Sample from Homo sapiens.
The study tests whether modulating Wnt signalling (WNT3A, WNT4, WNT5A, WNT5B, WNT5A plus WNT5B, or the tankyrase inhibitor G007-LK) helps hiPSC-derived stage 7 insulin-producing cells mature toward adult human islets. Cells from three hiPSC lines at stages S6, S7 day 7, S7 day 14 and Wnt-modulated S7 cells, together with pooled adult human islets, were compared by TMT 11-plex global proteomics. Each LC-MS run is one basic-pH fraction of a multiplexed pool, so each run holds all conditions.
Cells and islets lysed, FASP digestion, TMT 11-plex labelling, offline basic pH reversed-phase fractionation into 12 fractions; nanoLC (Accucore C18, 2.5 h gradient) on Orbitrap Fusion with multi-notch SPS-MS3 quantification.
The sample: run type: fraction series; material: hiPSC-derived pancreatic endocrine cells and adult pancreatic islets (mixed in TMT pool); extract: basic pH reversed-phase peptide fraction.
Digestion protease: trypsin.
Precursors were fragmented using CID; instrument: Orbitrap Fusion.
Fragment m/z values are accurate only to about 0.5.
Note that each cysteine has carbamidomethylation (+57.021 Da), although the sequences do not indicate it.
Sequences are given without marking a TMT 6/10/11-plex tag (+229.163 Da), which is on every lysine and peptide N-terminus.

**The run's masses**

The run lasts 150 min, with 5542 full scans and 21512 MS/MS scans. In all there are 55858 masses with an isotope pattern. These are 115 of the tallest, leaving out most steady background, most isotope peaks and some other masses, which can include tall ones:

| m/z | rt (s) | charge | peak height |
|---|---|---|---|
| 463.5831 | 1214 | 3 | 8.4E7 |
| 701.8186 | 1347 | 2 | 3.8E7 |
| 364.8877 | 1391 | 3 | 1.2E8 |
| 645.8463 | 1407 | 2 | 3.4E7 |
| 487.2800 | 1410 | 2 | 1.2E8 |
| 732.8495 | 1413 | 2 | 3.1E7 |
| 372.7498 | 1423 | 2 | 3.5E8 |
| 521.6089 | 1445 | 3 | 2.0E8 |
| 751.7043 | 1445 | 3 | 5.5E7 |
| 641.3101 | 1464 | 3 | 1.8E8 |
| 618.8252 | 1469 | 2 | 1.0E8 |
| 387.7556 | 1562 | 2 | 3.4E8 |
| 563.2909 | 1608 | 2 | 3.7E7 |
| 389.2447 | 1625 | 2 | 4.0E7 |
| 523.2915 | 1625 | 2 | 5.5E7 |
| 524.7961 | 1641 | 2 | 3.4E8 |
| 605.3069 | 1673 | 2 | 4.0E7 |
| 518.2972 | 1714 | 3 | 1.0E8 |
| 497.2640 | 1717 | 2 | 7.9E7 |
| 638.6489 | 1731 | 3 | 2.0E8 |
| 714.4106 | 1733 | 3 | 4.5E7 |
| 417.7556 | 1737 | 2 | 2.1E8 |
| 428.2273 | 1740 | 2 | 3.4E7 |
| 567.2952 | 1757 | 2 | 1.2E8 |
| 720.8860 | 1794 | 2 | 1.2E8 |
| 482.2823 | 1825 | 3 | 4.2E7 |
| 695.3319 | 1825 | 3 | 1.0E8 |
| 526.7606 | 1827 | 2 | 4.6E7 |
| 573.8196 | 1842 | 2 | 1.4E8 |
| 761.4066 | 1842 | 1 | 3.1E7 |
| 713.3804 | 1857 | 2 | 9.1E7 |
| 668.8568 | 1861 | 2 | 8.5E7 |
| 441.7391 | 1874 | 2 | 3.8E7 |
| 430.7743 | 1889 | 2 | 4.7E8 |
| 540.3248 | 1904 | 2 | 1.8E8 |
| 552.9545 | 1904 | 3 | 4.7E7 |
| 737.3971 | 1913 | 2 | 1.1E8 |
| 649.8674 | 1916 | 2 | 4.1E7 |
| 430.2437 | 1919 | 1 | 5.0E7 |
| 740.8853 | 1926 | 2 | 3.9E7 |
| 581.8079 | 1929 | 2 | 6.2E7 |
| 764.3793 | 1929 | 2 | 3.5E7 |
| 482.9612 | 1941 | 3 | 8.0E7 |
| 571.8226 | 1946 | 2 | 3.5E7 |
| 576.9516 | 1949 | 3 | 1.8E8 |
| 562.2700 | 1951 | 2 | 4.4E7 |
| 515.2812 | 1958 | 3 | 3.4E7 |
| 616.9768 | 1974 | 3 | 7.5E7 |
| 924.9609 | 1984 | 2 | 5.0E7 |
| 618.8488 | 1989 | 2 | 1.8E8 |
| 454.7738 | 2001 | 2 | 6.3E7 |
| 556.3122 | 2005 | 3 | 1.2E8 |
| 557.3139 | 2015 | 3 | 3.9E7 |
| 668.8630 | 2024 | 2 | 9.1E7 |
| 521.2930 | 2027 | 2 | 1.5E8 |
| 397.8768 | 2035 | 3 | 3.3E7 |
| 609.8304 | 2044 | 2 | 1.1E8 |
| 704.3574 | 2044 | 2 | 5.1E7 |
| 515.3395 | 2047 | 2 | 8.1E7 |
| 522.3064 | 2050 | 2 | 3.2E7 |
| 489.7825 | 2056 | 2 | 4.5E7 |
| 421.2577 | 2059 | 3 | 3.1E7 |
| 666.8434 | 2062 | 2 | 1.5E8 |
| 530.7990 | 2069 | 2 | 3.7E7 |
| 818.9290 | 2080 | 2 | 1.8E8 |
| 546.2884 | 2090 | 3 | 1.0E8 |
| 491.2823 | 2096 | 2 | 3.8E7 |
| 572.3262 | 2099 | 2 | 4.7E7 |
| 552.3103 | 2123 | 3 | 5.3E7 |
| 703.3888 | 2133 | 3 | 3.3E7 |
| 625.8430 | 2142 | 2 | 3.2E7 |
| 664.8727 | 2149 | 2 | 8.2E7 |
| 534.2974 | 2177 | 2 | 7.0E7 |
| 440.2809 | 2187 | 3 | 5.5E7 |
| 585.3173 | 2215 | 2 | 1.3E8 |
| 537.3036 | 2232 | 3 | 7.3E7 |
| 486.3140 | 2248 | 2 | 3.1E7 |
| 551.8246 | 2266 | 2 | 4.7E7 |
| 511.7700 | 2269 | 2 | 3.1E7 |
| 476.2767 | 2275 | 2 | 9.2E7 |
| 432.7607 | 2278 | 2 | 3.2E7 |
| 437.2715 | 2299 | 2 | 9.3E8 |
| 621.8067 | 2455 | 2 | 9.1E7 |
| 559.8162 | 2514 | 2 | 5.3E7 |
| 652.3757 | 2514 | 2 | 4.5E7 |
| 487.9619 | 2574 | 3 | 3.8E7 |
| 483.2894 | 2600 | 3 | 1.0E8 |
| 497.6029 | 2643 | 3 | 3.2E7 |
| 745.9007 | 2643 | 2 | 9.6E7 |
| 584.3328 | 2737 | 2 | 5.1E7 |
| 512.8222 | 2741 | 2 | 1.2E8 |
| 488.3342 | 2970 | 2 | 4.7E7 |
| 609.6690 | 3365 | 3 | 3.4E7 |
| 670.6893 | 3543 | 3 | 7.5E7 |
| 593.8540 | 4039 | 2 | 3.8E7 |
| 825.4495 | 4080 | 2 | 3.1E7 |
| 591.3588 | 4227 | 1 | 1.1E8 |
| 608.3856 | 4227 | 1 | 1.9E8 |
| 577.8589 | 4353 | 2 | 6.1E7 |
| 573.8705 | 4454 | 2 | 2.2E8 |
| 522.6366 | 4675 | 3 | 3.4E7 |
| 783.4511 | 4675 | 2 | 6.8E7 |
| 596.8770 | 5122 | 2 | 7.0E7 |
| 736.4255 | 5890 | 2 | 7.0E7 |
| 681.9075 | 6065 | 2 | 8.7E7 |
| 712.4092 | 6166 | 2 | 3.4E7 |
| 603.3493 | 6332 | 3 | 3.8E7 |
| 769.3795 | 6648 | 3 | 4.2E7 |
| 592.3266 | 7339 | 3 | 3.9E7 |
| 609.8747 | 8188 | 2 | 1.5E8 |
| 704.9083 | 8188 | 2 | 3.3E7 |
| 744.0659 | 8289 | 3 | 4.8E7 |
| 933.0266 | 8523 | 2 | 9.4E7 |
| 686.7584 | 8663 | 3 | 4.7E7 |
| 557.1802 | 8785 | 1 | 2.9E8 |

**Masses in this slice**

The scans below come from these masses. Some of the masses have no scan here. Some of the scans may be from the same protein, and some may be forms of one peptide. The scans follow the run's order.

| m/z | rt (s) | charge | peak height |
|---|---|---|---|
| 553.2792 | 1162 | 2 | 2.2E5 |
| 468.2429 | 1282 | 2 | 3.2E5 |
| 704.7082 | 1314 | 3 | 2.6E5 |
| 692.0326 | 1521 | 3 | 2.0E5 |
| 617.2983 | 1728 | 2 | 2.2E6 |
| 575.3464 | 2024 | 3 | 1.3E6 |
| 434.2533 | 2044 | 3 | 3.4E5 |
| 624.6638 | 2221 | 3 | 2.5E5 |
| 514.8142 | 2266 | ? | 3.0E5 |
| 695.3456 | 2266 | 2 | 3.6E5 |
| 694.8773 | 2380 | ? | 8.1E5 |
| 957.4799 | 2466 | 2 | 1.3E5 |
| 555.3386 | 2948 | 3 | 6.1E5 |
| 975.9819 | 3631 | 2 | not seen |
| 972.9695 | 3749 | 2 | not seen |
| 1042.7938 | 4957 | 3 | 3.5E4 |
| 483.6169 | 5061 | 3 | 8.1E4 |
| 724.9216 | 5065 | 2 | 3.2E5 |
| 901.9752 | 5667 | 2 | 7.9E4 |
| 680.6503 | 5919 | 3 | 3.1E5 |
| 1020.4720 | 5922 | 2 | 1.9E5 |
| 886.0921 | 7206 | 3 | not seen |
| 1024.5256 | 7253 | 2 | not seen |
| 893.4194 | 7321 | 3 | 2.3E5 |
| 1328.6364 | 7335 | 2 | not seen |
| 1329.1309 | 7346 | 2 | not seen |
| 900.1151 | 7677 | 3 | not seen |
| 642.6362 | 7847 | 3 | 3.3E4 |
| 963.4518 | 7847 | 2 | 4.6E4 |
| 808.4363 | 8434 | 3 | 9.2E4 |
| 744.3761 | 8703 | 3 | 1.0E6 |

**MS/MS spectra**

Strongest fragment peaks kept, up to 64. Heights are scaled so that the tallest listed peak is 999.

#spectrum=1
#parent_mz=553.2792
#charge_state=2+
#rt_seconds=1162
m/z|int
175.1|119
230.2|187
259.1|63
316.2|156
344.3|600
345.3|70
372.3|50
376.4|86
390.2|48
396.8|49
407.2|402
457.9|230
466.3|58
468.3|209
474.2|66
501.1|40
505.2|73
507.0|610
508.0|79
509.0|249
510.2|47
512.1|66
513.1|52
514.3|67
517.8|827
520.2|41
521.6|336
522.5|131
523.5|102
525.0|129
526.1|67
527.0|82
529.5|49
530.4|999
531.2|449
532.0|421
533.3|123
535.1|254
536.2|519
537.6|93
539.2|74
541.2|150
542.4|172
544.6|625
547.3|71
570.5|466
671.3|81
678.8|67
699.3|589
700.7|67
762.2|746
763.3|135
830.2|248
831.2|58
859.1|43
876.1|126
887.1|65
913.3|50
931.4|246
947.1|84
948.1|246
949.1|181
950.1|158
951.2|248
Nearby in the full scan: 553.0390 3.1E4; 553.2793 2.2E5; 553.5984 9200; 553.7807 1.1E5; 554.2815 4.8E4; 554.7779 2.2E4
Plausible peptides:
1. NPEEMTR (prob. 98%)
Protein: Tubulin-specific chaperone D (TBCD, Q9BTW9)
Peak identities:
m/z 175.1: y1
m/z 259.1: y2-NH3
m/z 316.2: a1
m/z 344.3: b1
m/z 390.2: y3-NH3
m/z 407.2: y3
m/z 536.2: y4
m/z 542.4: a3
m/z 544.6: prec-H2O^2
m/z 570.5: b3
m/z 671.3: a4
m/z 699.3: b4
m/z 762.2: y6
m/z 763.3: y6 M+1
m/z 913.3: b6-H2O
m/z 931.4: b6

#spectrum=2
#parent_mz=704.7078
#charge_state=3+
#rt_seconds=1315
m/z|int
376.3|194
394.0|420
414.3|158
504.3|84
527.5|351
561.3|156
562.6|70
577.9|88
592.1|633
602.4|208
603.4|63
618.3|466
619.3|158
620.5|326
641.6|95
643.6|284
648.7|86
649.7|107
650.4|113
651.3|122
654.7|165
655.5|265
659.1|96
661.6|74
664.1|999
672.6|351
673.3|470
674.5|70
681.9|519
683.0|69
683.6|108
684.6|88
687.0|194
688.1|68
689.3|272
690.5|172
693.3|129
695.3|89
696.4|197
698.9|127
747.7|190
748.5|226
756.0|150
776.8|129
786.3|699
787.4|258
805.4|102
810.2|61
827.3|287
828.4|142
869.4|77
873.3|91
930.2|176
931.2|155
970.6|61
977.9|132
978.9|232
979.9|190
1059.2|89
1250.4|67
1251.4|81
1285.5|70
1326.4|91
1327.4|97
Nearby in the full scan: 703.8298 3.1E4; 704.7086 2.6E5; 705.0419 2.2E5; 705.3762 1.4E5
Plausible peptides:
1. RSEPQPEEGSPAGGQK (prob. 99%)
Protein: DNA (cytosine-5)-methyltransferase 3A (DNMT3A, Q9Y6K1)
Peak identities:
m/z 376.3: y1
m/z 394.0: y6^2
m/z 414.3: b5^2
m/z 504.3: y2
m/z 527.5: b7^2
m/z 561.3: y3
m/z 592.1: b8^2
m/z 602.4: b3
m/z 603.4: b3 M+1
m/z 618.3: y4
m/z 619.3: y4 M+1
m/z 620.5: b9^2
m/z 643.6: y11^2
m/z 654.7: b10-H2O^2
m/z 664.1: b10^2
m/z 689.3: y5
m/z 756.0: y13^2
m/z 776.8: b13^2
m/z 786.3: y6
m/z 787.4: y6 M+1
m/z 805.4: b14^2
m/z 810.2: b5-NH3
m/z 827.3: b5
m/z 828.4: b5 M+1
m/z 869.4: b15^2
m/z 873.3: y7
m/z 1285.5: y11

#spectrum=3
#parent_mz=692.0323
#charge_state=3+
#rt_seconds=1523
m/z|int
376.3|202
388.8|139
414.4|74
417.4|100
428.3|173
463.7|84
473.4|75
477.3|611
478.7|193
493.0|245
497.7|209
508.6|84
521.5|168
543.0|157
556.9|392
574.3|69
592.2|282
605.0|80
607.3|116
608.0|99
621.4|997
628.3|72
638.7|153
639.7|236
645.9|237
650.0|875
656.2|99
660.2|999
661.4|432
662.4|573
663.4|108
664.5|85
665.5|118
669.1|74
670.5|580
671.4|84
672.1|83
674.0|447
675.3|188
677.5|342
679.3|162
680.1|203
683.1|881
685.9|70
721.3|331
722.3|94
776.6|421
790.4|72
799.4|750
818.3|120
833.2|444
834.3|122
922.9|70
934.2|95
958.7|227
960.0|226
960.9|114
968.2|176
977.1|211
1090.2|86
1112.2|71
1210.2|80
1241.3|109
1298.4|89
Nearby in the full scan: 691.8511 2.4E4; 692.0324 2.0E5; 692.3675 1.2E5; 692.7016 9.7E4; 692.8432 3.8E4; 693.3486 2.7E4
Plausible peptides:
1. TRAPAEEGAEGPSDTK (prob. 99%)
Protein: Zinc finger protein 516 (ZNF516, Q92618)
Peak identities:
m/z 376.3: y1
m/z 388.8: y5^2
m/z 417.4: y6^2
m/z 428.3: b6^2
m/z 477.3: y2
m/z 493.0: b7^2
m/z 521.5: b8^2
m/z 556.9: b9^2
m/z 574.3: y3-H2O
m/z 592.2: y3
m/z 621.4: b10^2
m/z 650.0: b11^2
m/z 679.3: y4
m/z 776.6: y5
m/z 790.4: b14-H2O^2
m/z 799.4: b14^2
m/z 833.2: y6
m/z 834.3: y6 M+1

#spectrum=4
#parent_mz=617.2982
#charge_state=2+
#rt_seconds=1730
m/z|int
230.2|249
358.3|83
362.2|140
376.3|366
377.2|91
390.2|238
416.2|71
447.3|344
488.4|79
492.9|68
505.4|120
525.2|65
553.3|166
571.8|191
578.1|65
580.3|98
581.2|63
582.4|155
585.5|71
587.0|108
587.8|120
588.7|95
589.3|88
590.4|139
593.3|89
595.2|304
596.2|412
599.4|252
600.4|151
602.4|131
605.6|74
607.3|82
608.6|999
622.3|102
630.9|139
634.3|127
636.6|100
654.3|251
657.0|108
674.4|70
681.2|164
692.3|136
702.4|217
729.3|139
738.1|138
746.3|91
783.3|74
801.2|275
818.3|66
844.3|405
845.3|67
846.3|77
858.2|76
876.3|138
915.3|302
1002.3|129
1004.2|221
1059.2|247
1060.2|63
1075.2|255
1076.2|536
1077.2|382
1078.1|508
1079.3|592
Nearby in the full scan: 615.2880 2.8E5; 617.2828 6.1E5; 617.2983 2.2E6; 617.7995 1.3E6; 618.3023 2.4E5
Plausible peptides:
1. CYTFNSGR (prob. 99%)
Protein: Acid-sensing ion channel 1 (ASIC1, P78348)
Peak identities:
m/z 362.2: a1
m/z 390.2: b1
m/z 416.2: y4-NH3
m/z 525.2: a2
m/z 553.3: b2
m/z 580.3: y5
m/z 608.6: prec-H2O^2
m/z 654.3: b3
m/z 681.2: y6
m/z 783.3: b4-H2O
m/z 801.2: b4
m/z 844.3: y7
m/z 845.3: y7 M+1
m/z 915.3: b5
m/z 1002.3: b6
m/z 1059.2: b7
m/z 1060.2: b7 M+1

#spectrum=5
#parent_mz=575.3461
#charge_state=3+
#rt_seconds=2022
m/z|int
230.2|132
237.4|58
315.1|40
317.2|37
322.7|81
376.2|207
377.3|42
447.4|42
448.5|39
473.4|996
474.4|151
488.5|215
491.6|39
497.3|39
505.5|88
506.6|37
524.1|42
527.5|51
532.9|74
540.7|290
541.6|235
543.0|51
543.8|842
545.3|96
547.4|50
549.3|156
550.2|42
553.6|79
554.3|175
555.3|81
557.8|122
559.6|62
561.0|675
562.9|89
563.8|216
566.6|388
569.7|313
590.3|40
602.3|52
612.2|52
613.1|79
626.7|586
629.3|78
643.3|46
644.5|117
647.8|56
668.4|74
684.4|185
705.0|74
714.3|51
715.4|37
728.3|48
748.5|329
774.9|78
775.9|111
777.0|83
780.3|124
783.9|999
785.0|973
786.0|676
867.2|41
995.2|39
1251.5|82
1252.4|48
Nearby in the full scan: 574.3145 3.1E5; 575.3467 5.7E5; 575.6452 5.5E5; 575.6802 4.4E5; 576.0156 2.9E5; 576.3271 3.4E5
Plausible peptides:
1. SNGRPPTAAAVPK (prob. 99%)
Protein: Mechanosensitive cation channel TMEM63B (TMEM63B, Q5T3F8)
Peak identities:
m/z 237.4: y2^2
m/z 317.2: b1
m/z 322.7: y4^2 or b4^2
m/z 376.2: y1
m/z 377.3: y1 M+1
m/z 473.4: y2
m/z 474.4: y2 M+1
m/z 488.5: b3
m/z 569.7: prec-H2O^3
m/z 626.7: b11^2
m/z 644.5: b4
m/z 647.8: y11^2

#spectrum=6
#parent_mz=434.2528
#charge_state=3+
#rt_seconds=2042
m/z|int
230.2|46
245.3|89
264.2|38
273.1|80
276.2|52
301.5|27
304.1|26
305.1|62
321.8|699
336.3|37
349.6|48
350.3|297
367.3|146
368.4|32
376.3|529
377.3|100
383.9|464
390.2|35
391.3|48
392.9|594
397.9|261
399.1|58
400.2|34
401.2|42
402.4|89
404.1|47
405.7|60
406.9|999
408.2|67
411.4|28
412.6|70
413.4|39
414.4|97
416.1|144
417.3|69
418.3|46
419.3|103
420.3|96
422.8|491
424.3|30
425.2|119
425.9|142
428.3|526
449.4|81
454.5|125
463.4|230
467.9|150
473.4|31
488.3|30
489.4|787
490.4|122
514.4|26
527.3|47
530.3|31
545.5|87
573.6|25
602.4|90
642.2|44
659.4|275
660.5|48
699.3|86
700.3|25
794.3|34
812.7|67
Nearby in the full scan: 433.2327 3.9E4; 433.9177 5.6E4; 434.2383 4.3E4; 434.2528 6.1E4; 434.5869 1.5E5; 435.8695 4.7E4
Plausible peptides:
1. HCN[+0.9840]GILK (prob. 99%)
Protein: Bromodomain-containing protein 2 (BRD2, P25440)
Peak identities:
m/z 245.3: y2^2
m/z 264.2: b2^2
m/z 321.8: b3^2
m/z 350.3: b4^2
m/z 367.3: b1
m/z 368.4: b1 M+1
m/z 376.3: y1
m/z 377.3: y1 M+1
m/z 397.9: b5-H2O^2
m/z 406.9: b5^2
m/z 428.3: prec-H2O^3
m/z 463.4: b6^2
m/z 467.9: y6^2
m/z 489.4: y2
m/z 490.4: y2 M+1
m/z 527.3: b2
m/z 602.4: y3
m/z 642.2: b3
m/z 659.4: y4
m/z 660.5: y4 M+1
m/z 699.3: b4
m/z 700.3: b4 M+1

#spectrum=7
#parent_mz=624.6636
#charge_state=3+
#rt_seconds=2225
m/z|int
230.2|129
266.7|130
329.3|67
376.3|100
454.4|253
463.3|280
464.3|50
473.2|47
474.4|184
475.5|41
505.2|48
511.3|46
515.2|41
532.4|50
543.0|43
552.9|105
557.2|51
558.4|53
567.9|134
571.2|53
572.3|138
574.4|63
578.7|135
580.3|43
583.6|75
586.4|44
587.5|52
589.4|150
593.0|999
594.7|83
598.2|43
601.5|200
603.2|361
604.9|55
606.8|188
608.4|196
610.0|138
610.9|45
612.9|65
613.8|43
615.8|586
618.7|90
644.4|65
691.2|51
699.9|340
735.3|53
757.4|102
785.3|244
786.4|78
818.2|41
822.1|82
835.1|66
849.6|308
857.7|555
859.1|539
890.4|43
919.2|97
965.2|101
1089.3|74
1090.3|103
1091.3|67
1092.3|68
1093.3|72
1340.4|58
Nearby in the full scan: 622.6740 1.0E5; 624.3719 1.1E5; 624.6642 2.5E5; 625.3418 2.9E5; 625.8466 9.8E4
Plausible peptides:
1. EDSSSTEFVEKR (prob. 99%)
Protein: Sorting nexin-2 (SNX2, O60749)
Peak identities:
m/z 266.7: y2^2
m/z 454.4: y5^2
m/z 474.4: b2 or b7-H2O^2
m/z 532.4: y2
m/z 606.8: b9^2
m/z 612.9: y8^2
m/z 618.7: prec-H2O^3
m/z 644.4: y3-NH3
m/z 699.9: y10^2
m/z 735.3: b5
m/z 757.4: y11^2
m/z 849.6: b11^2
m/z 965.2: b7

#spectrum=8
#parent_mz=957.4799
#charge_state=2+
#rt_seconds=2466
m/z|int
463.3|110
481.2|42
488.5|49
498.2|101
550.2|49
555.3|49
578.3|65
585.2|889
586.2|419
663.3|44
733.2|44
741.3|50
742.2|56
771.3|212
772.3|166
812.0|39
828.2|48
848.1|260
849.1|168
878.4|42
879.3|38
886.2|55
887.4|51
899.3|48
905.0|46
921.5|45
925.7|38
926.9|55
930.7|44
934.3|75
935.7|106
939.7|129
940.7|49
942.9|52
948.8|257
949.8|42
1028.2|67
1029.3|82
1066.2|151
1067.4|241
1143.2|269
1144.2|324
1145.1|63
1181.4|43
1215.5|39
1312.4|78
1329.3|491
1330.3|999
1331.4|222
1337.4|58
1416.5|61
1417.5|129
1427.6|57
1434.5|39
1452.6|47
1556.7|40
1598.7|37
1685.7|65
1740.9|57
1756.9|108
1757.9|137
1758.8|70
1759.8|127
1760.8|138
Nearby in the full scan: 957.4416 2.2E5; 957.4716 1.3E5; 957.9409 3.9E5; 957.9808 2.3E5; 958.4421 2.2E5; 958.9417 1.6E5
Plausible peptides:
1. EENMDTSNTSISK (prob. 99%)
Protein: La-related protein 7 (LARP7, Q4G0J3)
Peak identities:
m/z 463.3: y2
m/z 585.2: b3-NH3
m/z 586.2: b3-NH3 M+1
m/z 663.3: y4
m/z 733.2: b4
m/z 848.1: b5
m/z 849.1: b5 M+1
m/z 878.4: y6
m/z 1066.2: y8
m/z 1181.4: y9
m/z 1312.4: y10
m/z 1434.5: b11-NH3

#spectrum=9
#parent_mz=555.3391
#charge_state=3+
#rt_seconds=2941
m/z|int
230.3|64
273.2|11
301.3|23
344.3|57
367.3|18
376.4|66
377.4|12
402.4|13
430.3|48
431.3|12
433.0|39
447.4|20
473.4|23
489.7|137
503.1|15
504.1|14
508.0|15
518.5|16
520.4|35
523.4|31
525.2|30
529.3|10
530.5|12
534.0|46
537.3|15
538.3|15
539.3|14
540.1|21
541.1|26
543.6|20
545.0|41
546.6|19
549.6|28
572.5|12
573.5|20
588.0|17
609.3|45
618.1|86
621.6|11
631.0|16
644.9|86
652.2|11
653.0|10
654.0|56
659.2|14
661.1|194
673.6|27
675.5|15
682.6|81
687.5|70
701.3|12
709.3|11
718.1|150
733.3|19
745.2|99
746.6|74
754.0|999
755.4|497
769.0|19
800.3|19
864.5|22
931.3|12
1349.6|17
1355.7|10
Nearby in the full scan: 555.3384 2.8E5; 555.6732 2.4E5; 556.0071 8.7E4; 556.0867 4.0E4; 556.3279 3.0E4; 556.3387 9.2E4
Plausible peptides:
1. AEQEIMKK (prob. 99%)
Protein: Insulin-like growth factor 2 mRNA-binding protein 1 (IGF2BP1, Q9NZI8)
Peak identities:
m/z 301.3: b1
m/z 344.3: b4^2
m/z 376.4: y1
m/z 377.4: y1 M+1
m/z 430.3: b2
m/z 431.3: b2 M+1
m/z 433.0: y3^2
m/z 489.7: y4^2
m/z 545.0: y5-H2O^2
m/z 549.6: prec-H2O^3
m/z 618.1: y6^2
m/z 644.9: b7^2
m/z 673.6: y7-H2O^2
m/z 682.6: y7^2
m/z 687.5: b4
m/z 864.5: y3

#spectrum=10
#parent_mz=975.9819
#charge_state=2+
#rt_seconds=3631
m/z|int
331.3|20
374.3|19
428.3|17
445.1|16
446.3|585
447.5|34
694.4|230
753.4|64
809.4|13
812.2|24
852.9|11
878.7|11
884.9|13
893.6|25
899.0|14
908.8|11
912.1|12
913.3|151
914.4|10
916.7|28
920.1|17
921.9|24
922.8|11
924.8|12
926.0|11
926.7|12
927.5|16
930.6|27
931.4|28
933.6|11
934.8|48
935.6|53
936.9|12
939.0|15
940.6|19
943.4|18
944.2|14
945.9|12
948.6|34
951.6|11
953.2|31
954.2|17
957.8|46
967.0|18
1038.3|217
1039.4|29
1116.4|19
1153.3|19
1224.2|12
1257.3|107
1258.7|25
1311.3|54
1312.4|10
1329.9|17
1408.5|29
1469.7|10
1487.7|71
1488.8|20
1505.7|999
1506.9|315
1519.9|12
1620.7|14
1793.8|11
Plausible peptides:
1. TDPPSADAGTDYVGISR (prob. 99%)
Protein: FRAS1-related extracellular matrix protein 2 (FREM2, Q5SZK8)
Peak identities:
m/z 446.3: b2
m/z 447.5: b2 M+1
m/z 694.4: y6
m/z 753.4: y15^2
m/z 913.3: b7
m/z 914.4: b7 M+1
m/z 1038.3: y10
m/z 1039.4: y10 M+1
m/z 1257.3: b11
m/z 1311.3: y13
m/z 1312.4: y13 M+1
m/z 1408.5: y14
m/z 1487.7: y15-H2O
m/z 1488.8: y15-H2O M+1
m/z 1505.7: y15
m/z 1506.9: y15 M+1

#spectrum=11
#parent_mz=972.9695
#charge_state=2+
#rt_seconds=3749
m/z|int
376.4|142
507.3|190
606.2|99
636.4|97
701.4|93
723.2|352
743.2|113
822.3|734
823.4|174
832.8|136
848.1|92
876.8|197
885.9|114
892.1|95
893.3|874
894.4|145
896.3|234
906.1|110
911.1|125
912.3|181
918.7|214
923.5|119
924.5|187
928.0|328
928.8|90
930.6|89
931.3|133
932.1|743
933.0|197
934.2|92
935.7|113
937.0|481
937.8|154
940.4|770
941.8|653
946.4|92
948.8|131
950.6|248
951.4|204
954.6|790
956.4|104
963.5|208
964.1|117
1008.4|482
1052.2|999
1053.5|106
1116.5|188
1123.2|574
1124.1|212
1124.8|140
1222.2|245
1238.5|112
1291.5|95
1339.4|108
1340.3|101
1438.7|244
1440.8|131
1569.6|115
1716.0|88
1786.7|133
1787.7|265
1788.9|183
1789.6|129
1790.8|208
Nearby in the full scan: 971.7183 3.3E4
Plausible peptides:
1. SGMTTDDDAVSEMK (prob. 99%)
Protein: E3 ubiquitin-protein ligase PDZRN3 (PDZRN3, Q9UPQ7) (or a close relative)
Peak identities:
m/z 507.3: y2
m/z 606.2: b4
m/z 636.4: y3
m/z 723.2: y4
m/z 822.3: y5 or b6
m/z 893.3: y6
m/z 894.4: y6 M+1
m/z 937.0: b7
m/z 964.1: prec-H2O^2
m/z 1008.4: y7
m/z 1052.2: b8
m/z 1123.2: y8 or b9
m/z 1238.5: y9
m/z 1291.5: b11-H2O
m/z 1339.4: y10
m/z 1340.3: y10 M+1
m/z 1569.6: b13

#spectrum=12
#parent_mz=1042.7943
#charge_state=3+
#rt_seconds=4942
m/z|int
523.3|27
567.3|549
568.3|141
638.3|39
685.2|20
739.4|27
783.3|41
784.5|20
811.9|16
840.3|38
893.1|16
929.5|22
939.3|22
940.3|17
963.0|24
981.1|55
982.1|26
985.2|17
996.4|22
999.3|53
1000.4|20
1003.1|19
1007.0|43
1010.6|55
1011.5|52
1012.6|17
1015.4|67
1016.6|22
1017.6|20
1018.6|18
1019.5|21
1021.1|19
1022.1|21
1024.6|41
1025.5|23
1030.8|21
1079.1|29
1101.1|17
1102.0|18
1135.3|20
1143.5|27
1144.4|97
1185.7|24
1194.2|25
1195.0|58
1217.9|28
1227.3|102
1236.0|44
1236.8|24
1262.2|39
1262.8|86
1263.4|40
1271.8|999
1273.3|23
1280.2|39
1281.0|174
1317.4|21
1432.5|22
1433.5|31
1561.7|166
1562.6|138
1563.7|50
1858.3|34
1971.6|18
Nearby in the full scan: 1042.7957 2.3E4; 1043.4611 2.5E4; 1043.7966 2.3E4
Plausible peptides:
1. MCYQCESEDEPQADGSGLTTAPPTPR (prob. 90%)
Protein: Vezatin (VEZT, Q9HBM0)
Peak identities:
m/z 567.3: y5
m/z 568.3: y5 M+1
m/z 638.3: y6
m/z 739.4: y7
m/z 783.3: y16^2
m/z 840.3: y8
m/z 929.5: b13^2
m/z 1010.6: y10
m/z 1015.4: b15^2
m/z 1144.4: b18^2
m/z 1185.7: b19-H2O^2
m/z 1236.0: b20-H2O^2
m/z 1271.8: b21-H2O^2
m/z 1281.0: b21^2
m/z 1317.4: b8
m/z 1432.5: b9
m/z 1561.7: b10
m/z 1562.6: b10 M+1

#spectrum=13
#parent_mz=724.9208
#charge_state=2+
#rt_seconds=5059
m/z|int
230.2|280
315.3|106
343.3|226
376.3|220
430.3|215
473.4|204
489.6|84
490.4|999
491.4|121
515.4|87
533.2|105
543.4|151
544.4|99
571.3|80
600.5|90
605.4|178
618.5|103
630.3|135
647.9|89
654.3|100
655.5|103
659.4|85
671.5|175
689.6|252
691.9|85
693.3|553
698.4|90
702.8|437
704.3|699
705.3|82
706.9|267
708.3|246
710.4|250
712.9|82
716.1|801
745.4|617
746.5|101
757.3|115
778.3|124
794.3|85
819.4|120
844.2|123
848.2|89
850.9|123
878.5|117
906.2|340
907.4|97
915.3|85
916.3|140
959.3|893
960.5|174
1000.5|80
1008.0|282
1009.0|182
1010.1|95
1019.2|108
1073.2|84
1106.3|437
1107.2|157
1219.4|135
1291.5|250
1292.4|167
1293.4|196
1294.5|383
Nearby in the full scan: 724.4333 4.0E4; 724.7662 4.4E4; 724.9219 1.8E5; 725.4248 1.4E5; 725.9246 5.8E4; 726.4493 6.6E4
Plausible peptides:
1. ISISDVDNK (prob. 99%)
Protein: FRAS1-related extracellular matrix protein 2 (FREM2, Q5SZK8)
Peak identities:
m/z 315.3: a1
m/z 343.3: b1
m/z 376.3: y1
m/z 430.3: b2
m/z 473.4: y2-NH3
m/z 490.4: y2
m/z 491.4: y2 M+1
m/z 515.4: a3
m/z 543.4: b3
m/z 605.4: y3
m/z 630.3: b4
m/z 704.3: y4
m/z 705.3: y4 M+1
m/z 716.1: prec-H2O^2
m/z 745.4: b5
m/z 746.5: b5 M+1
m/z 819.4: y5
m/z 906.2: y6
m/z 907.4: y6 M+1
m/z 959.3: b7
m/z 960.5: b7 M+1
m/z 1106.3: y8
m/z 1107.2: y8 M+1

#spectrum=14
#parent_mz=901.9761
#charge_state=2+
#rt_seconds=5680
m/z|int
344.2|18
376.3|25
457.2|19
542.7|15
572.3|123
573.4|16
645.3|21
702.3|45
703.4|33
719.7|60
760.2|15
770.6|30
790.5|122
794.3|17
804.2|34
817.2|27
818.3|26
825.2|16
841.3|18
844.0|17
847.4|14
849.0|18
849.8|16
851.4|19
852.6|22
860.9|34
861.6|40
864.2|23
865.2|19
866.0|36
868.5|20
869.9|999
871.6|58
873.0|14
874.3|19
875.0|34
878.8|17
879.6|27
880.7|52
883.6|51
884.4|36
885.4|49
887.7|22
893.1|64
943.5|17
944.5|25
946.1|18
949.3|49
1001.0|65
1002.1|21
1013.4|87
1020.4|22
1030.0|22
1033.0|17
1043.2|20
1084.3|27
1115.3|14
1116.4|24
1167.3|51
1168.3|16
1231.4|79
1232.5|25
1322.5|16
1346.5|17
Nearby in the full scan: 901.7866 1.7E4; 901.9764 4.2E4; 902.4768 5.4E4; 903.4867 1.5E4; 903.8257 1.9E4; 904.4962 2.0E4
Plausible peptides:
1. NLDFAPGVNM[+15.9949]QPVR (prob. 99%)
Protein: FRAS1-related extracellular matrix protein 2 (FREM2, Q5SZK8)
Peak identities:
m/z 572.3: b3
m/z 573.4: b3 M+1
m/z 702.3: b4-NH3
m/z 790.5: b5
m/z 893.1: prec-H2O^2
m/z 944.5: b7
m/z 1013.4: y9

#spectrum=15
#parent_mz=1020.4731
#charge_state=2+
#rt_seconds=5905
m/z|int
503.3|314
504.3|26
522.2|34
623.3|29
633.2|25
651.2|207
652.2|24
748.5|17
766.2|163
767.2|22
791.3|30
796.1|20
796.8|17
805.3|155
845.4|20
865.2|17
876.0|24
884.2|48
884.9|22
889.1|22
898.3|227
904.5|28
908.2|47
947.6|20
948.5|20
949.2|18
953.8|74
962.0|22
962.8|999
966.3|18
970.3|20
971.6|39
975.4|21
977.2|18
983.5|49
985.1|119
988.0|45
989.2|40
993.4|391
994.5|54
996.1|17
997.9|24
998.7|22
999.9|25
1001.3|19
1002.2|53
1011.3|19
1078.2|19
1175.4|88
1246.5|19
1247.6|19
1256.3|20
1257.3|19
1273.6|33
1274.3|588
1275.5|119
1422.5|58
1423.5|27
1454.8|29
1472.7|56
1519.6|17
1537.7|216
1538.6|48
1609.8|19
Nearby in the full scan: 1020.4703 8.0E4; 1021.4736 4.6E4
Plausible peptides:
1. TGDPNMGDSAVPTHWEP (prob. 99%)
Protein: Bile salt-activated lipase (CEL, P19835)
Peak identities:
m/z 503.3: b3
m/z 504.3: b3 M+1
m/z 651.2: y5-H2O
m/z 652.2: y5-H2O M+1
m/z 766.2: y6
m/z 767.2: y6 M+1
m/z 805.3: b14^2
m/z 884.2: b7-H2O
m/z 898.3: b15^2
m/z 962.8: b16^2
m/z 1175.4: b10
m/z 1274.3: b11
m/z 1275.5: b11 M+1
m/z 1422.5: y13-H2O
m/z 1454.8: b13-H2O
m/z 1472.7: b13
m/z 1537.7: y14
m/z 1538.6: y14 M+1

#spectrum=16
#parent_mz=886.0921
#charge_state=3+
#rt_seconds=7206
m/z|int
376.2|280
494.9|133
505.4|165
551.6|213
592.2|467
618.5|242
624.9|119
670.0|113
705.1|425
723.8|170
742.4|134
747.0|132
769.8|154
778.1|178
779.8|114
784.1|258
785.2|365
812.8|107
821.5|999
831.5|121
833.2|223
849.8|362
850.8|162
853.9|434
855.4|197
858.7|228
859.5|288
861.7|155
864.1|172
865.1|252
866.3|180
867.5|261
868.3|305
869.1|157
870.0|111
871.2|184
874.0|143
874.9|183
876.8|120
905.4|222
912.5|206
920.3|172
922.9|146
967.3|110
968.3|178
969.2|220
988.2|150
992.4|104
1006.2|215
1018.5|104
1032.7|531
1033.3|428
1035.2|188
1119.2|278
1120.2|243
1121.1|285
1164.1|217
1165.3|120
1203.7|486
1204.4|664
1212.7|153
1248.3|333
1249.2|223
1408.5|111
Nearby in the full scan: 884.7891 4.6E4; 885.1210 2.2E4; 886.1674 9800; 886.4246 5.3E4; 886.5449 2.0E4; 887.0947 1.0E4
Plausible peptides:
1. VLGENYTLEDEEDSQICTVGR (prob. 99%)
Protein: 116 kDa U5 small nuclear ribonucleoprotein component (EFTUD2, Q15029)
Peak identities:
m/z 592.2: y5
m/z 705.1: y6
m/z 747.0: b11^2
m/z 833.2: y7
m/z 905.4: b6
m/z 912.5: b14^2
m/z 920.3: y8
m/z 967.3: b15-H2O^2
m/z 1032.7: b16^2
m/z 1035.2: y9
m/z 1119.2: b8
m/z 1120.2: b8 M+1
m/z 1164.1: y10 or y20^2
m/z 1203.7: b19-H2O^2
m/z 1212.7: b19^2
m/z 1248.3: b9
m/z 1249.2: b9 M+1
m/z 1408.5: y12

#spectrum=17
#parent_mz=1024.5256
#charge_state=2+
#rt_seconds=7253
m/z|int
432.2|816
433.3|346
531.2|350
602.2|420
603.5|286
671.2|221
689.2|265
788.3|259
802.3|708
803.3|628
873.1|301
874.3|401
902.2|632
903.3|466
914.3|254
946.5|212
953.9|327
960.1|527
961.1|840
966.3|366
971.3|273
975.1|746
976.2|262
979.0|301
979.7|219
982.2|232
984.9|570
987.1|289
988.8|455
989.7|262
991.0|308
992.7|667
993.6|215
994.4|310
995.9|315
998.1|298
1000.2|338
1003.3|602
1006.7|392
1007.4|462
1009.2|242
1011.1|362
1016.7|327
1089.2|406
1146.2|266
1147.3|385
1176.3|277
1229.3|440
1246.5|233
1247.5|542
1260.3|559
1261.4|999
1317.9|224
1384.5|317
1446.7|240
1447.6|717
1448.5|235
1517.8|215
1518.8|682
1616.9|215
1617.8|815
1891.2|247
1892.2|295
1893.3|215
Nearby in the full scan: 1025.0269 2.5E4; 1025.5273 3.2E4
Plausible peptides:
1. SDVASVNWSAPSQAFPR (prob. 99%)
Protein: Tubulin-specific chaperone D (TBCD, Q9BTW9)
Peak identities:
m/z 432.2: b2
m/z 531.2: b3
m/z 602.2: b4
m/z 671.2: b5-H2O
m/z 689.2: b5
m/z 788.3: b6
m/z 802.3: y7
m/z 873.1: y8
m/z 902.2: b7
m/z 903.3: b7 M+1
m/z 960.1: y9
m/z 1146.2: y10
m/z 1246.5: b10
m/z 1260.3: y11
m/z 1446.7: y13
m/z 1517.8: y14
m/z 1616.9: y15

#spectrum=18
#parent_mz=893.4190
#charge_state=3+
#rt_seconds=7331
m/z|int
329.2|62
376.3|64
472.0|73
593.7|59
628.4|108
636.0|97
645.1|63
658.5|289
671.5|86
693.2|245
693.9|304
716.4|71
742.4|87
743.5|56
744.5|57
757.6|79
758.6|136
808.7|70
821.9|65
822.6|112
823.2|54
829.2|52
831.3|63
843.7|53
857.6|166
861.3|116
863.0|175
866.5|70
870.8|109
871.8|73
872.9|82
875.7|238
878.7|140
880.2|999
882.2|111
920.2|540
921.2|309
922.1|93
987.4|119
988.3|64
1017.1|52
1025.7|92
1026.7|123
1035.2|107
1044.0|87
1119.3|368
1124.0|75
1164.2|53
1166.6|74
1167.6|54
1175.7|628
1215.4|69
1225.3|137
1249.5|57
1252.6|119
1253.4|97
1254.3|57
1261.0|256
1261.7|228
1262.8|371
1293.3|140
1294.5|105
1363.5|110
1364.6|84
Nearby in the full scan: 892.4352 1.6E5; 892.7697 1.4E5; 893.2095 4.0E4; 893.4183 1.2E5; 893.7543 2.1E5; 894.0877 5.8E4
Plausible peptides:
1. VLGENYTLEDEEDSQICTVGR with a sodium ion in place of a proton (+21.982 Da) (unlocalised) (prob. 40%)
2. other (prob. 60%)
Protein: 116 kDa U5 small nuclear ribonucleoprotein component (EFTUD2, Q15029), if the peptide is right
Peak identities:
m/z 329.2: b1
m/z 628.4: b4
m/z 658.5: y11^2
m/z 742.4: b5
m/z 757.6: b11^2
m/z 822.6: b12^2
m/z 870.8: b13-H2O^2
m/z 880.2: b13^2
m/z 920.2: y8
m/z 921.2: y8 M+1
m/z 987.4: b15^2
m/z 1025.7: y17^2
m/z 1035.2: y9
m/z 1044.0: b16^2
m/z 1119.3: y19^2 or b8
m/z 1124.0: b17^2
m/z 1164.2: y10
m/z 1175.7: y20^2
m/z 1252.6: b20^2
m/z 1363.5: b10
m/z 1364.6: b10 M+1

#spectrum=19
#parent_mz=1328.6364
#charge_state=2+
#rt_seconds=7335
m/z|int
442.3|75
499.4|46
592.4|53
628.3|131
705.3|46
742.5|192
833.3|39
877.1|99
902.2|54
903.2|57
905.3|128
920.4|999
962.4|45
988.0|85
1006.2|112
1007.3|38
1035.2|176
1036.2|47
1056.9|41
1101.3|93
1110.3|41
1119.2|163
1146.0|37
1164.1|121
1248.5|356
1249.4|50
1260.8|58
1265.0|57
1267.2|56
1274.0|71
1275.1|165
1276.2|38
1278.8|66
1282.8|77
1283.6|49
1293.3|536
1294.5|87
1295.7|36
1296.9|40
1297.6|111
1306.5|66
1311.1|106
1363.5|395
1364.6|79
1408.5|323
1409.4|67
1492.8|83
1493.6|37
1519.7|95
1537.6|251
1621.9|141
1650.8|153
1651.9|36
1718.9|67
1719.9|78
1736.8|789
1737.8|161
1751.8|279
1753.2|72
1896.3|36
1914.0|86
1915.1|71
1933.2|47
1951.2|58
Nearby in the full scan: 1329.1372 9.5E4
Same neutral mass as scan 16, in a different charge state, but 2 min later. Recurring here: scan 16's b6, b8, b9, y6, y7, y8, y9 and y12.
Plausible peptides:
1. VLGENYTLEDEEDSQICTVGR (prob. 99%)
Protein: 116 kDa U5 small nuclear ribonucleoprotein component (EFTUD2, Q15029)
Peak identities:
m/z 442.3: b2
m/z 499.4: b3
m/z 628.3: b4
m/z 705.3: y6
m/z 742.5: b5
m/z 833.3: y7
m/z 903.2: y8-NH3
m/z 905.3: b6
m/z 920.4: y8
m/z 1006.2: b7
m/z 1007.3: b7 M+1
m/z 1035.2: y9
m/z 1036.2: y9 M+1
m/z 1101.3: b8-H2O
m/z 1119.2: b8
m/z 1248.5: b9
m/z 1249.4: b9 M+1
m/z 1293.3: y11
m/z 1294.5: y11 M+1
m/z 1363.5: b10
m/z 1364.6: b10 M+1
m/z 1408.5: y12
m/z 1409.4: y12 M+1
m/z 1492.8: b11
m/z 1493.6: b11 M+1
m/z 1537.6: y13
m/z 1650.8: y14
m/z 1651.9: y14 M+1
m/z 1736.8: b13
m/z 1737.8: b13 M+1
m/z 1751.8: y15

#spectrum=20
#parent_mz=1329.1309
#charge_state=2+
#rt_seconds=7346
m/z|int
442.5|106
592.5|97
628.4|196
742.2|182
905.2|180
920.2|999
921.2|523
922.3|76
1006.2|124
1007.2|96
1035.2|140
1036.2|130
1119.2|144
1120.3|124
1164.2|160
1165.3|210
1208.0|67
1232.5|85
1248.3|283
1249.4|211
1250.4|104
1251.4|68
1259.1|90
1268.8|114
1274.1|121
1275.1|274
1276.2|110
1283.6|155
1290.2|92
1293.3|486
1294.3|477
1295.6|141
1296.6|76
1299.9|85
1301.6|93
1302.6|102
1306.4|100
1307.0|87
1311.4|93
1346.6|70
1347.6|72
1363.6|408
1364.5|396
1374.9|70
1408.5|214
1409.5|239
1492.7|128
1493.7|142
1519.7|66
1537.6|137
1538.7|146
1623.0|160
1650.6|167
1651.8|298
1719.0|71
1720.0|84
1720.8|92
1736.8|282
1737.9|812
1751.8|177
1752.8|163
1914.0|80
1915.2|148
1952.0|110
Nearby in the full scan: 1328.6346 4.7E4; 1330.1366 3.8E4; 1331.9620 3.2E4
Plausible peptides:
1. VLGENYTLEDEEDSQICTVGR isolated at M+1 (prob. 75%)
2. other (prob. 25%)
Protein: 116 kDa U5 small nuclear ribonucleoprotein component (EFTUD2, Q15029), if the peptide is right
Peak identities:
m/z 628.4: b4
m/z 742.2: b5
m/z 905.2: b6
m/z 920.2: y8
m/z 921.2: y8 M+1
m/z 1035.2: y9
m/z 1164.2: y10 or y20^2
m/z 1248.3: b9
m/z 1249.4: b9 M+1
m/z 1293.3: y11
m/z 1294.3: y11 M+1
m/z 1346.6: b10-NH3
m/z 1347.6: b10-NH3 M+1
m/z 1363.6: b10
m/z 1364.5: b10 M+1
m/z 1408.5: y12
m/z 1492.7: b11
m/z 1493.7: b11 M+1
m/z 1519.7: y13-H2O
m/z 1537.6: y13
m/z 1538.7: y13 M+1
m/z 1650.6: y14
m/z 1736.8: b13
m/z 1751.8: y15
m/z 1752.8: y15 M+1
m/z 1952.0: b15

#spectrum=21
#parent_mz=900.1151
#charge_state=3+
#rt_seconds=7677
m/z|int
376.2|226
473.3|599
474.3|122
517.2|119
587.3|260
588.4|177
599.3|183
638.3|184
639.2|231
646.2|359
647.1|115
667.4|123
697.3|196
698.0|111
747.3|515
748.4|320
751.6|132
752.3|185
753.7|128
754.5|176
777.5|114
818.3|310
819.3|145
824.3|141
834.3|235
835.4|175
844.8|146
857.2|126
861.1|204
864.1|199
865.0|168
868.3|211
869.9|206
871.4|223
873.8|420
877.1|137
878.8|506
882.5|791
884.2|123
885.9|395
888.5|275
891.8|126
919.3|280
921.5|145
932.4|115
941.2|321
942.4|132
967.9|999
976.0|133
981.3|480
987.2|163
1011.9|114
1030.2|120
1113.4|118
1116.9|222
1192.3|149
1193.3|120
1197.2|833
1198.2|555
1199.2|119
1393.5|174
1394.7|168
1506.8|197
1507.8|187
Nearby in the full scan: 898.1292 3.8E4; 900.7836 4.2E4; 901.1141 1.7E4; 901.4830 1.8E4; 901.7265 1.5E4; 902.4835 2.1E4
Plausible peptides:
1. ESAEPM[+15.9949]SGYPVICITACNPK (prob. 99%)
Protein: FRAS1-related extracellular matrix protein 2 (FREM2, Q5SZK8)
Peak identities:
m/z 376.2: y1
m/z 473.3: y2
m/z 474.3: y2 M+1
m/z 517.2: b3
m/z 587.3: y3
m/z 646.2: b4
m/z 647.1: b4 M+1
m/z 697.3: b11^2
m/z 747.3: y4
m/z 748.4: y4 M+1
m/z 751.6: y11^2
m/z 753.7: b12^2
m/z 818.3: y5
m/z 819.3: y5 M+1
m/z 834.3: b13^2
m/z 919.3: y6
m/z 941.2: b15^2
m/z 1113.4: b18^2
m/z 1192.3: y8
m/z 1193.3: y8 M+1
m/z 1393.5: b11
m/z 1506.8: b12
m/z 1507.8: b12 M+1

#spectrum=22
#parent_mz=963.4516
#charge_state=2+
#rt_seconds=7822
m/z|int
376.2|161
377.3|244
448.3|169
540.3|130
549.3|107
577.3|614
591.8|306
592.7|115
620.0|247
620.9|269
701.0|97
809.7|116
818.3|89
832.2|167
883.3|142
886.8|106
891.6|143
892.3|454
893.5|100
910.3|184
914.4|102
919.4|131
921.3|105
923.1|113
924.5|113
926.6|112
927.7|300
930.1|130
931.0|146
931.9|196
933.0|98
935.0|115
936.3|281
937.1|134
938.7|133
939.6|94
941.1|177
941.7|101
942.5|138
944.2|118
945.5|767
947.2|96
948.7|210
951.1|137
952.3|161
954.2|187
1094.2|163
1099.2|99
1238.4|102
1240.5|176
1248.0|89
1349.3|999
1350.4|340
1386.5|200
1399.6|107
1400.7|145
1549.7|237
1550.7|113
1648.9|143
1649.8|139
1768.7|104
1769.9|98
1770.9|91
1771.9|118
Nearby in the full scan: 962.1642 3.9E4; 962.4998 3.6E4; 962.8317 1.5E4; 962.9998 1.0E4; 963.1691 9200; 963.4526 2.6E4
Plausible peptides:
1. FAQ[+0.9840]PGSFEYEYAMR (prob. 99%)
Protein: Non-POU domain-containing octamer-binding protein (NONO, Q15233)
Peak identities:
m/z 377.3: b1 or y3
m/z 448.3: b2
m/z 540.3: y4
m/z 549.3: a3
m/z 577.3: b3
m/z 818.3: b6
m/z 832.2: y6
m/z 1240.5: b9-NH3
m/z 1349.3: y11
m/z 1350.4: y11 M+1
m/z 1386.5: b10
m/z 1549.7: y13 or b11

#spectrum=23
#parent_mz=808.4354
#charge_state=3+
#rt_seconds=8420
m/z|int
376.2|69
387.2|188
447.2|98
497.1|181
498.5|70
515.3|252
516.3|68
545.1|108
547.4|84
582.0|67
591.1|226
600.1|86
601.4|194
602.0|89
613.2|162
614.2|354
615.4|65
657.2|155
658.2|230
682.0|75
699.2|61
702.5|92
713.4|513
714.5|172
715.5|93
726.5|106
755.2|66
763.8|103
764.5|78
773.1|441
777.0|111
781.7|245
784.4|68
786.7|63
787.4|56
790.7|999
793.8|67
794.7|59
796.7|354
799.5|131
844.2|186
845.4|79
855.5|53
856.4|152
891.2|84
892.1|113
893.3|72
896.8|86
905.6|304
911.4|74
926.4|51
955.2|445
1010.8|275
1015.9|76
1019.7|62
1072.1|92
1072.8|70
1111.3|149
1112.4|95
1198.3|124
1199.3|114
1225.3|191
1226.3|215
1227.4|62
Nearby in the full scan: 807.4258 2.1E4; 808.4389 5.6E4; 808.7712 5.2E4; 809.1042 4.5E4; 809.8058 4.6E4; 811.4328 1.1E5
Plausible peptides:
1. QQNLPTVTSPGNLMVVQPDR (prob. 99%)
Protein: Phosphoinositide 3-kinase adapter protein 1 (PIK3AP1, Q6ZUJ8)
Peak identities:
m/z 387.2: y3
m/z 497.1: y4-H2O
m/z 515.3: y4
m/z 516.3: y4 M+1
m/z 600.1: b3
m/z 613.2: y11^2
m/z 614.2: y5
m/z 657.2: y12^2
m/z 713.4: y6 or b4
m/z 790.7: b13^2
m/z 844.2: y7
m/z 845.4: y7 M+1
m/z 905.6: b15^2
m/z 911.4: b6
m/z 955.2: b16^2

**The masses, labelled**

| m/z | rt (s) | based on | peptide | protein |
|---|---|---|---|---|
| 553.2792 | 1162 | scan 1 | NPEEMTR | TBCD |
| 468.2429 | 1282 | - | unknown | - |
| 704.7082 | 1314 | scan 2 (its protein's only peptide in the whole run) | RSEPQPEEGSPAGGQK | DNMT3A (rests on one peptide) |
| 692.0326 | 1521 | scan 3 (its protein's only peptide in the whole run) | TRAPAEEGAEGPSDTK | ZNF516 (rests on one peptide) |
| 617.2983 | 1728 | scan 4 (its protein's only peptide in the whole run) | CYTFNSGR | ASIC1 (rests on one peptide) |
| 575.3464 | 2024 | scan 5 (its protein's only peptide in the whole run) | SNGRPPTAAAVPK | TMEM63B (rests on one peptide) |
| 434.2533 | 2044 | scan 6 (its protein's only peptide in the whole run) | HCN[+0.9840]GILK | BRD2 (rests on one peptide) |
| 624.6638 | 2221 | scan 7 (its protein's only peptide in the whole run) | EDSSSTEFVEKR | SNX2 (rests on one peptide) |
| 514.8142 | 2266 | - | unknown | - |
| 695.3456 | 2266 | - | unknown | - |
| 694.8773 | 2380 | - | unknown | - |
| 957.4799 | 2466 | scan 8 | EENMDTSNTSISK | LARP7 |
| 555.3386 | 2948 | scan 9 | AEQEIMKK | IGF2BP1 |
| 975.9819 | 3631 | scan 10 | TDPPSADAGTDYVGISR | FREM2 |
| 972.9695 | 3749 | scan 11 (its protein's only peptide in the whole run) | SGMTTDDDAVSEMK | PDZRN3 (or a close relative) (rests on one peptide) |
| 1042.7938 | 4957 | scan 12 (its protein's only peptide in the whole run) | MCYQCESEDEPQADGSGLTTAPPTPR | VEZT (rests on one peptide) |
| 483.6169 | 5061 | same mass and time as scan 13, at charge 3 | ISISDVDNK | FREM2 |
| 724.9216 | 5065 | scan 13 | ISISDVDNK | FREM2 |
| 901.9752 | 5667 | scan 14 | NLDFAPGVNM[+15.9949]QPVR | FREM2 |
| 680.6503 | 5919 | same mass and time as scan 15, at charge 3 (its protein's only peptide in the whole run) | TGDPNMGDSAVPTHWEP | CEL (rests on one peptide) |
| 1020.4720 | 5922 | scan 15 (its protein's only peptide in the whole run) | TGDPNMGDSAVPTHWEP | CEL (rests on one peptide) |
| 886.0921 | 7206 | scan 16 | VLGENYTLEDEEDSQICTVGR | EFTUD2 |
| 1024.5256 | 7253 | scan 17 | SDVASVNWSAPSQAFPR | TBCD |
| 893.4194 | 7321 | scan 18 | VLGENYTLEDEEDSQICTVGR with a sodium ion in place of a proton (+21.982 Da) (unlocalised) (only a guess) | EFTUD2, if the peptide is right |
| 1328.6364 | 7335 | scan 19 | VLGENYTLEDEEDSQICTVGR | EFTUD2 |
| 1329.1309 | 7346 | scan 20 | VLGENYTLEDEEDSQICTVGR isolated at M+1 (uncertain) | EFTUD2, if the peptide is right |
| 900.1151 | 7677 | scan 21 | ESAEPM[+15.9949]SGYPVICITACNPK | FREM2 |
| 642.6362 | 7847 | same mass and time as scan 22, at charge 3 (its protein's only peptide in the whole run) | FAQ[+0.9840]PGSFEYEYAMR | NONO (rests on one peptide) |
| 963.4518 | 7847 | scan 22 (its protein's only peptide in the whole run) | FAQ[+0.9840]PGSFEYEYAMR | NONO (rests on one peptide) |
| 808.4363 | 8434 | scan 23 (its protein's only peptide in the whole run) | QQNLPTVTSPGNLMVVQPDR | PIK3AP1 (rests on one peptide) |
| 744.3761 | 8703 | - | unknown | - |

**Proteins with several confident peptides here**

- Scans 1 and 17: 2 peptides of Tubulin-specific chaperone D (TBCD, Q9BTW9). These scans cover residues 766-772 and 952-968 of its 1192 residues.
- Scans 10, 13, 14 and 21: 4 peptides of FRAS1-related extracellular matrix protein 2 (FREM2, Q5SZK8). These scans cover residues 1524-1532, 2050-2080 and 2391-2410 of its 3169 residues.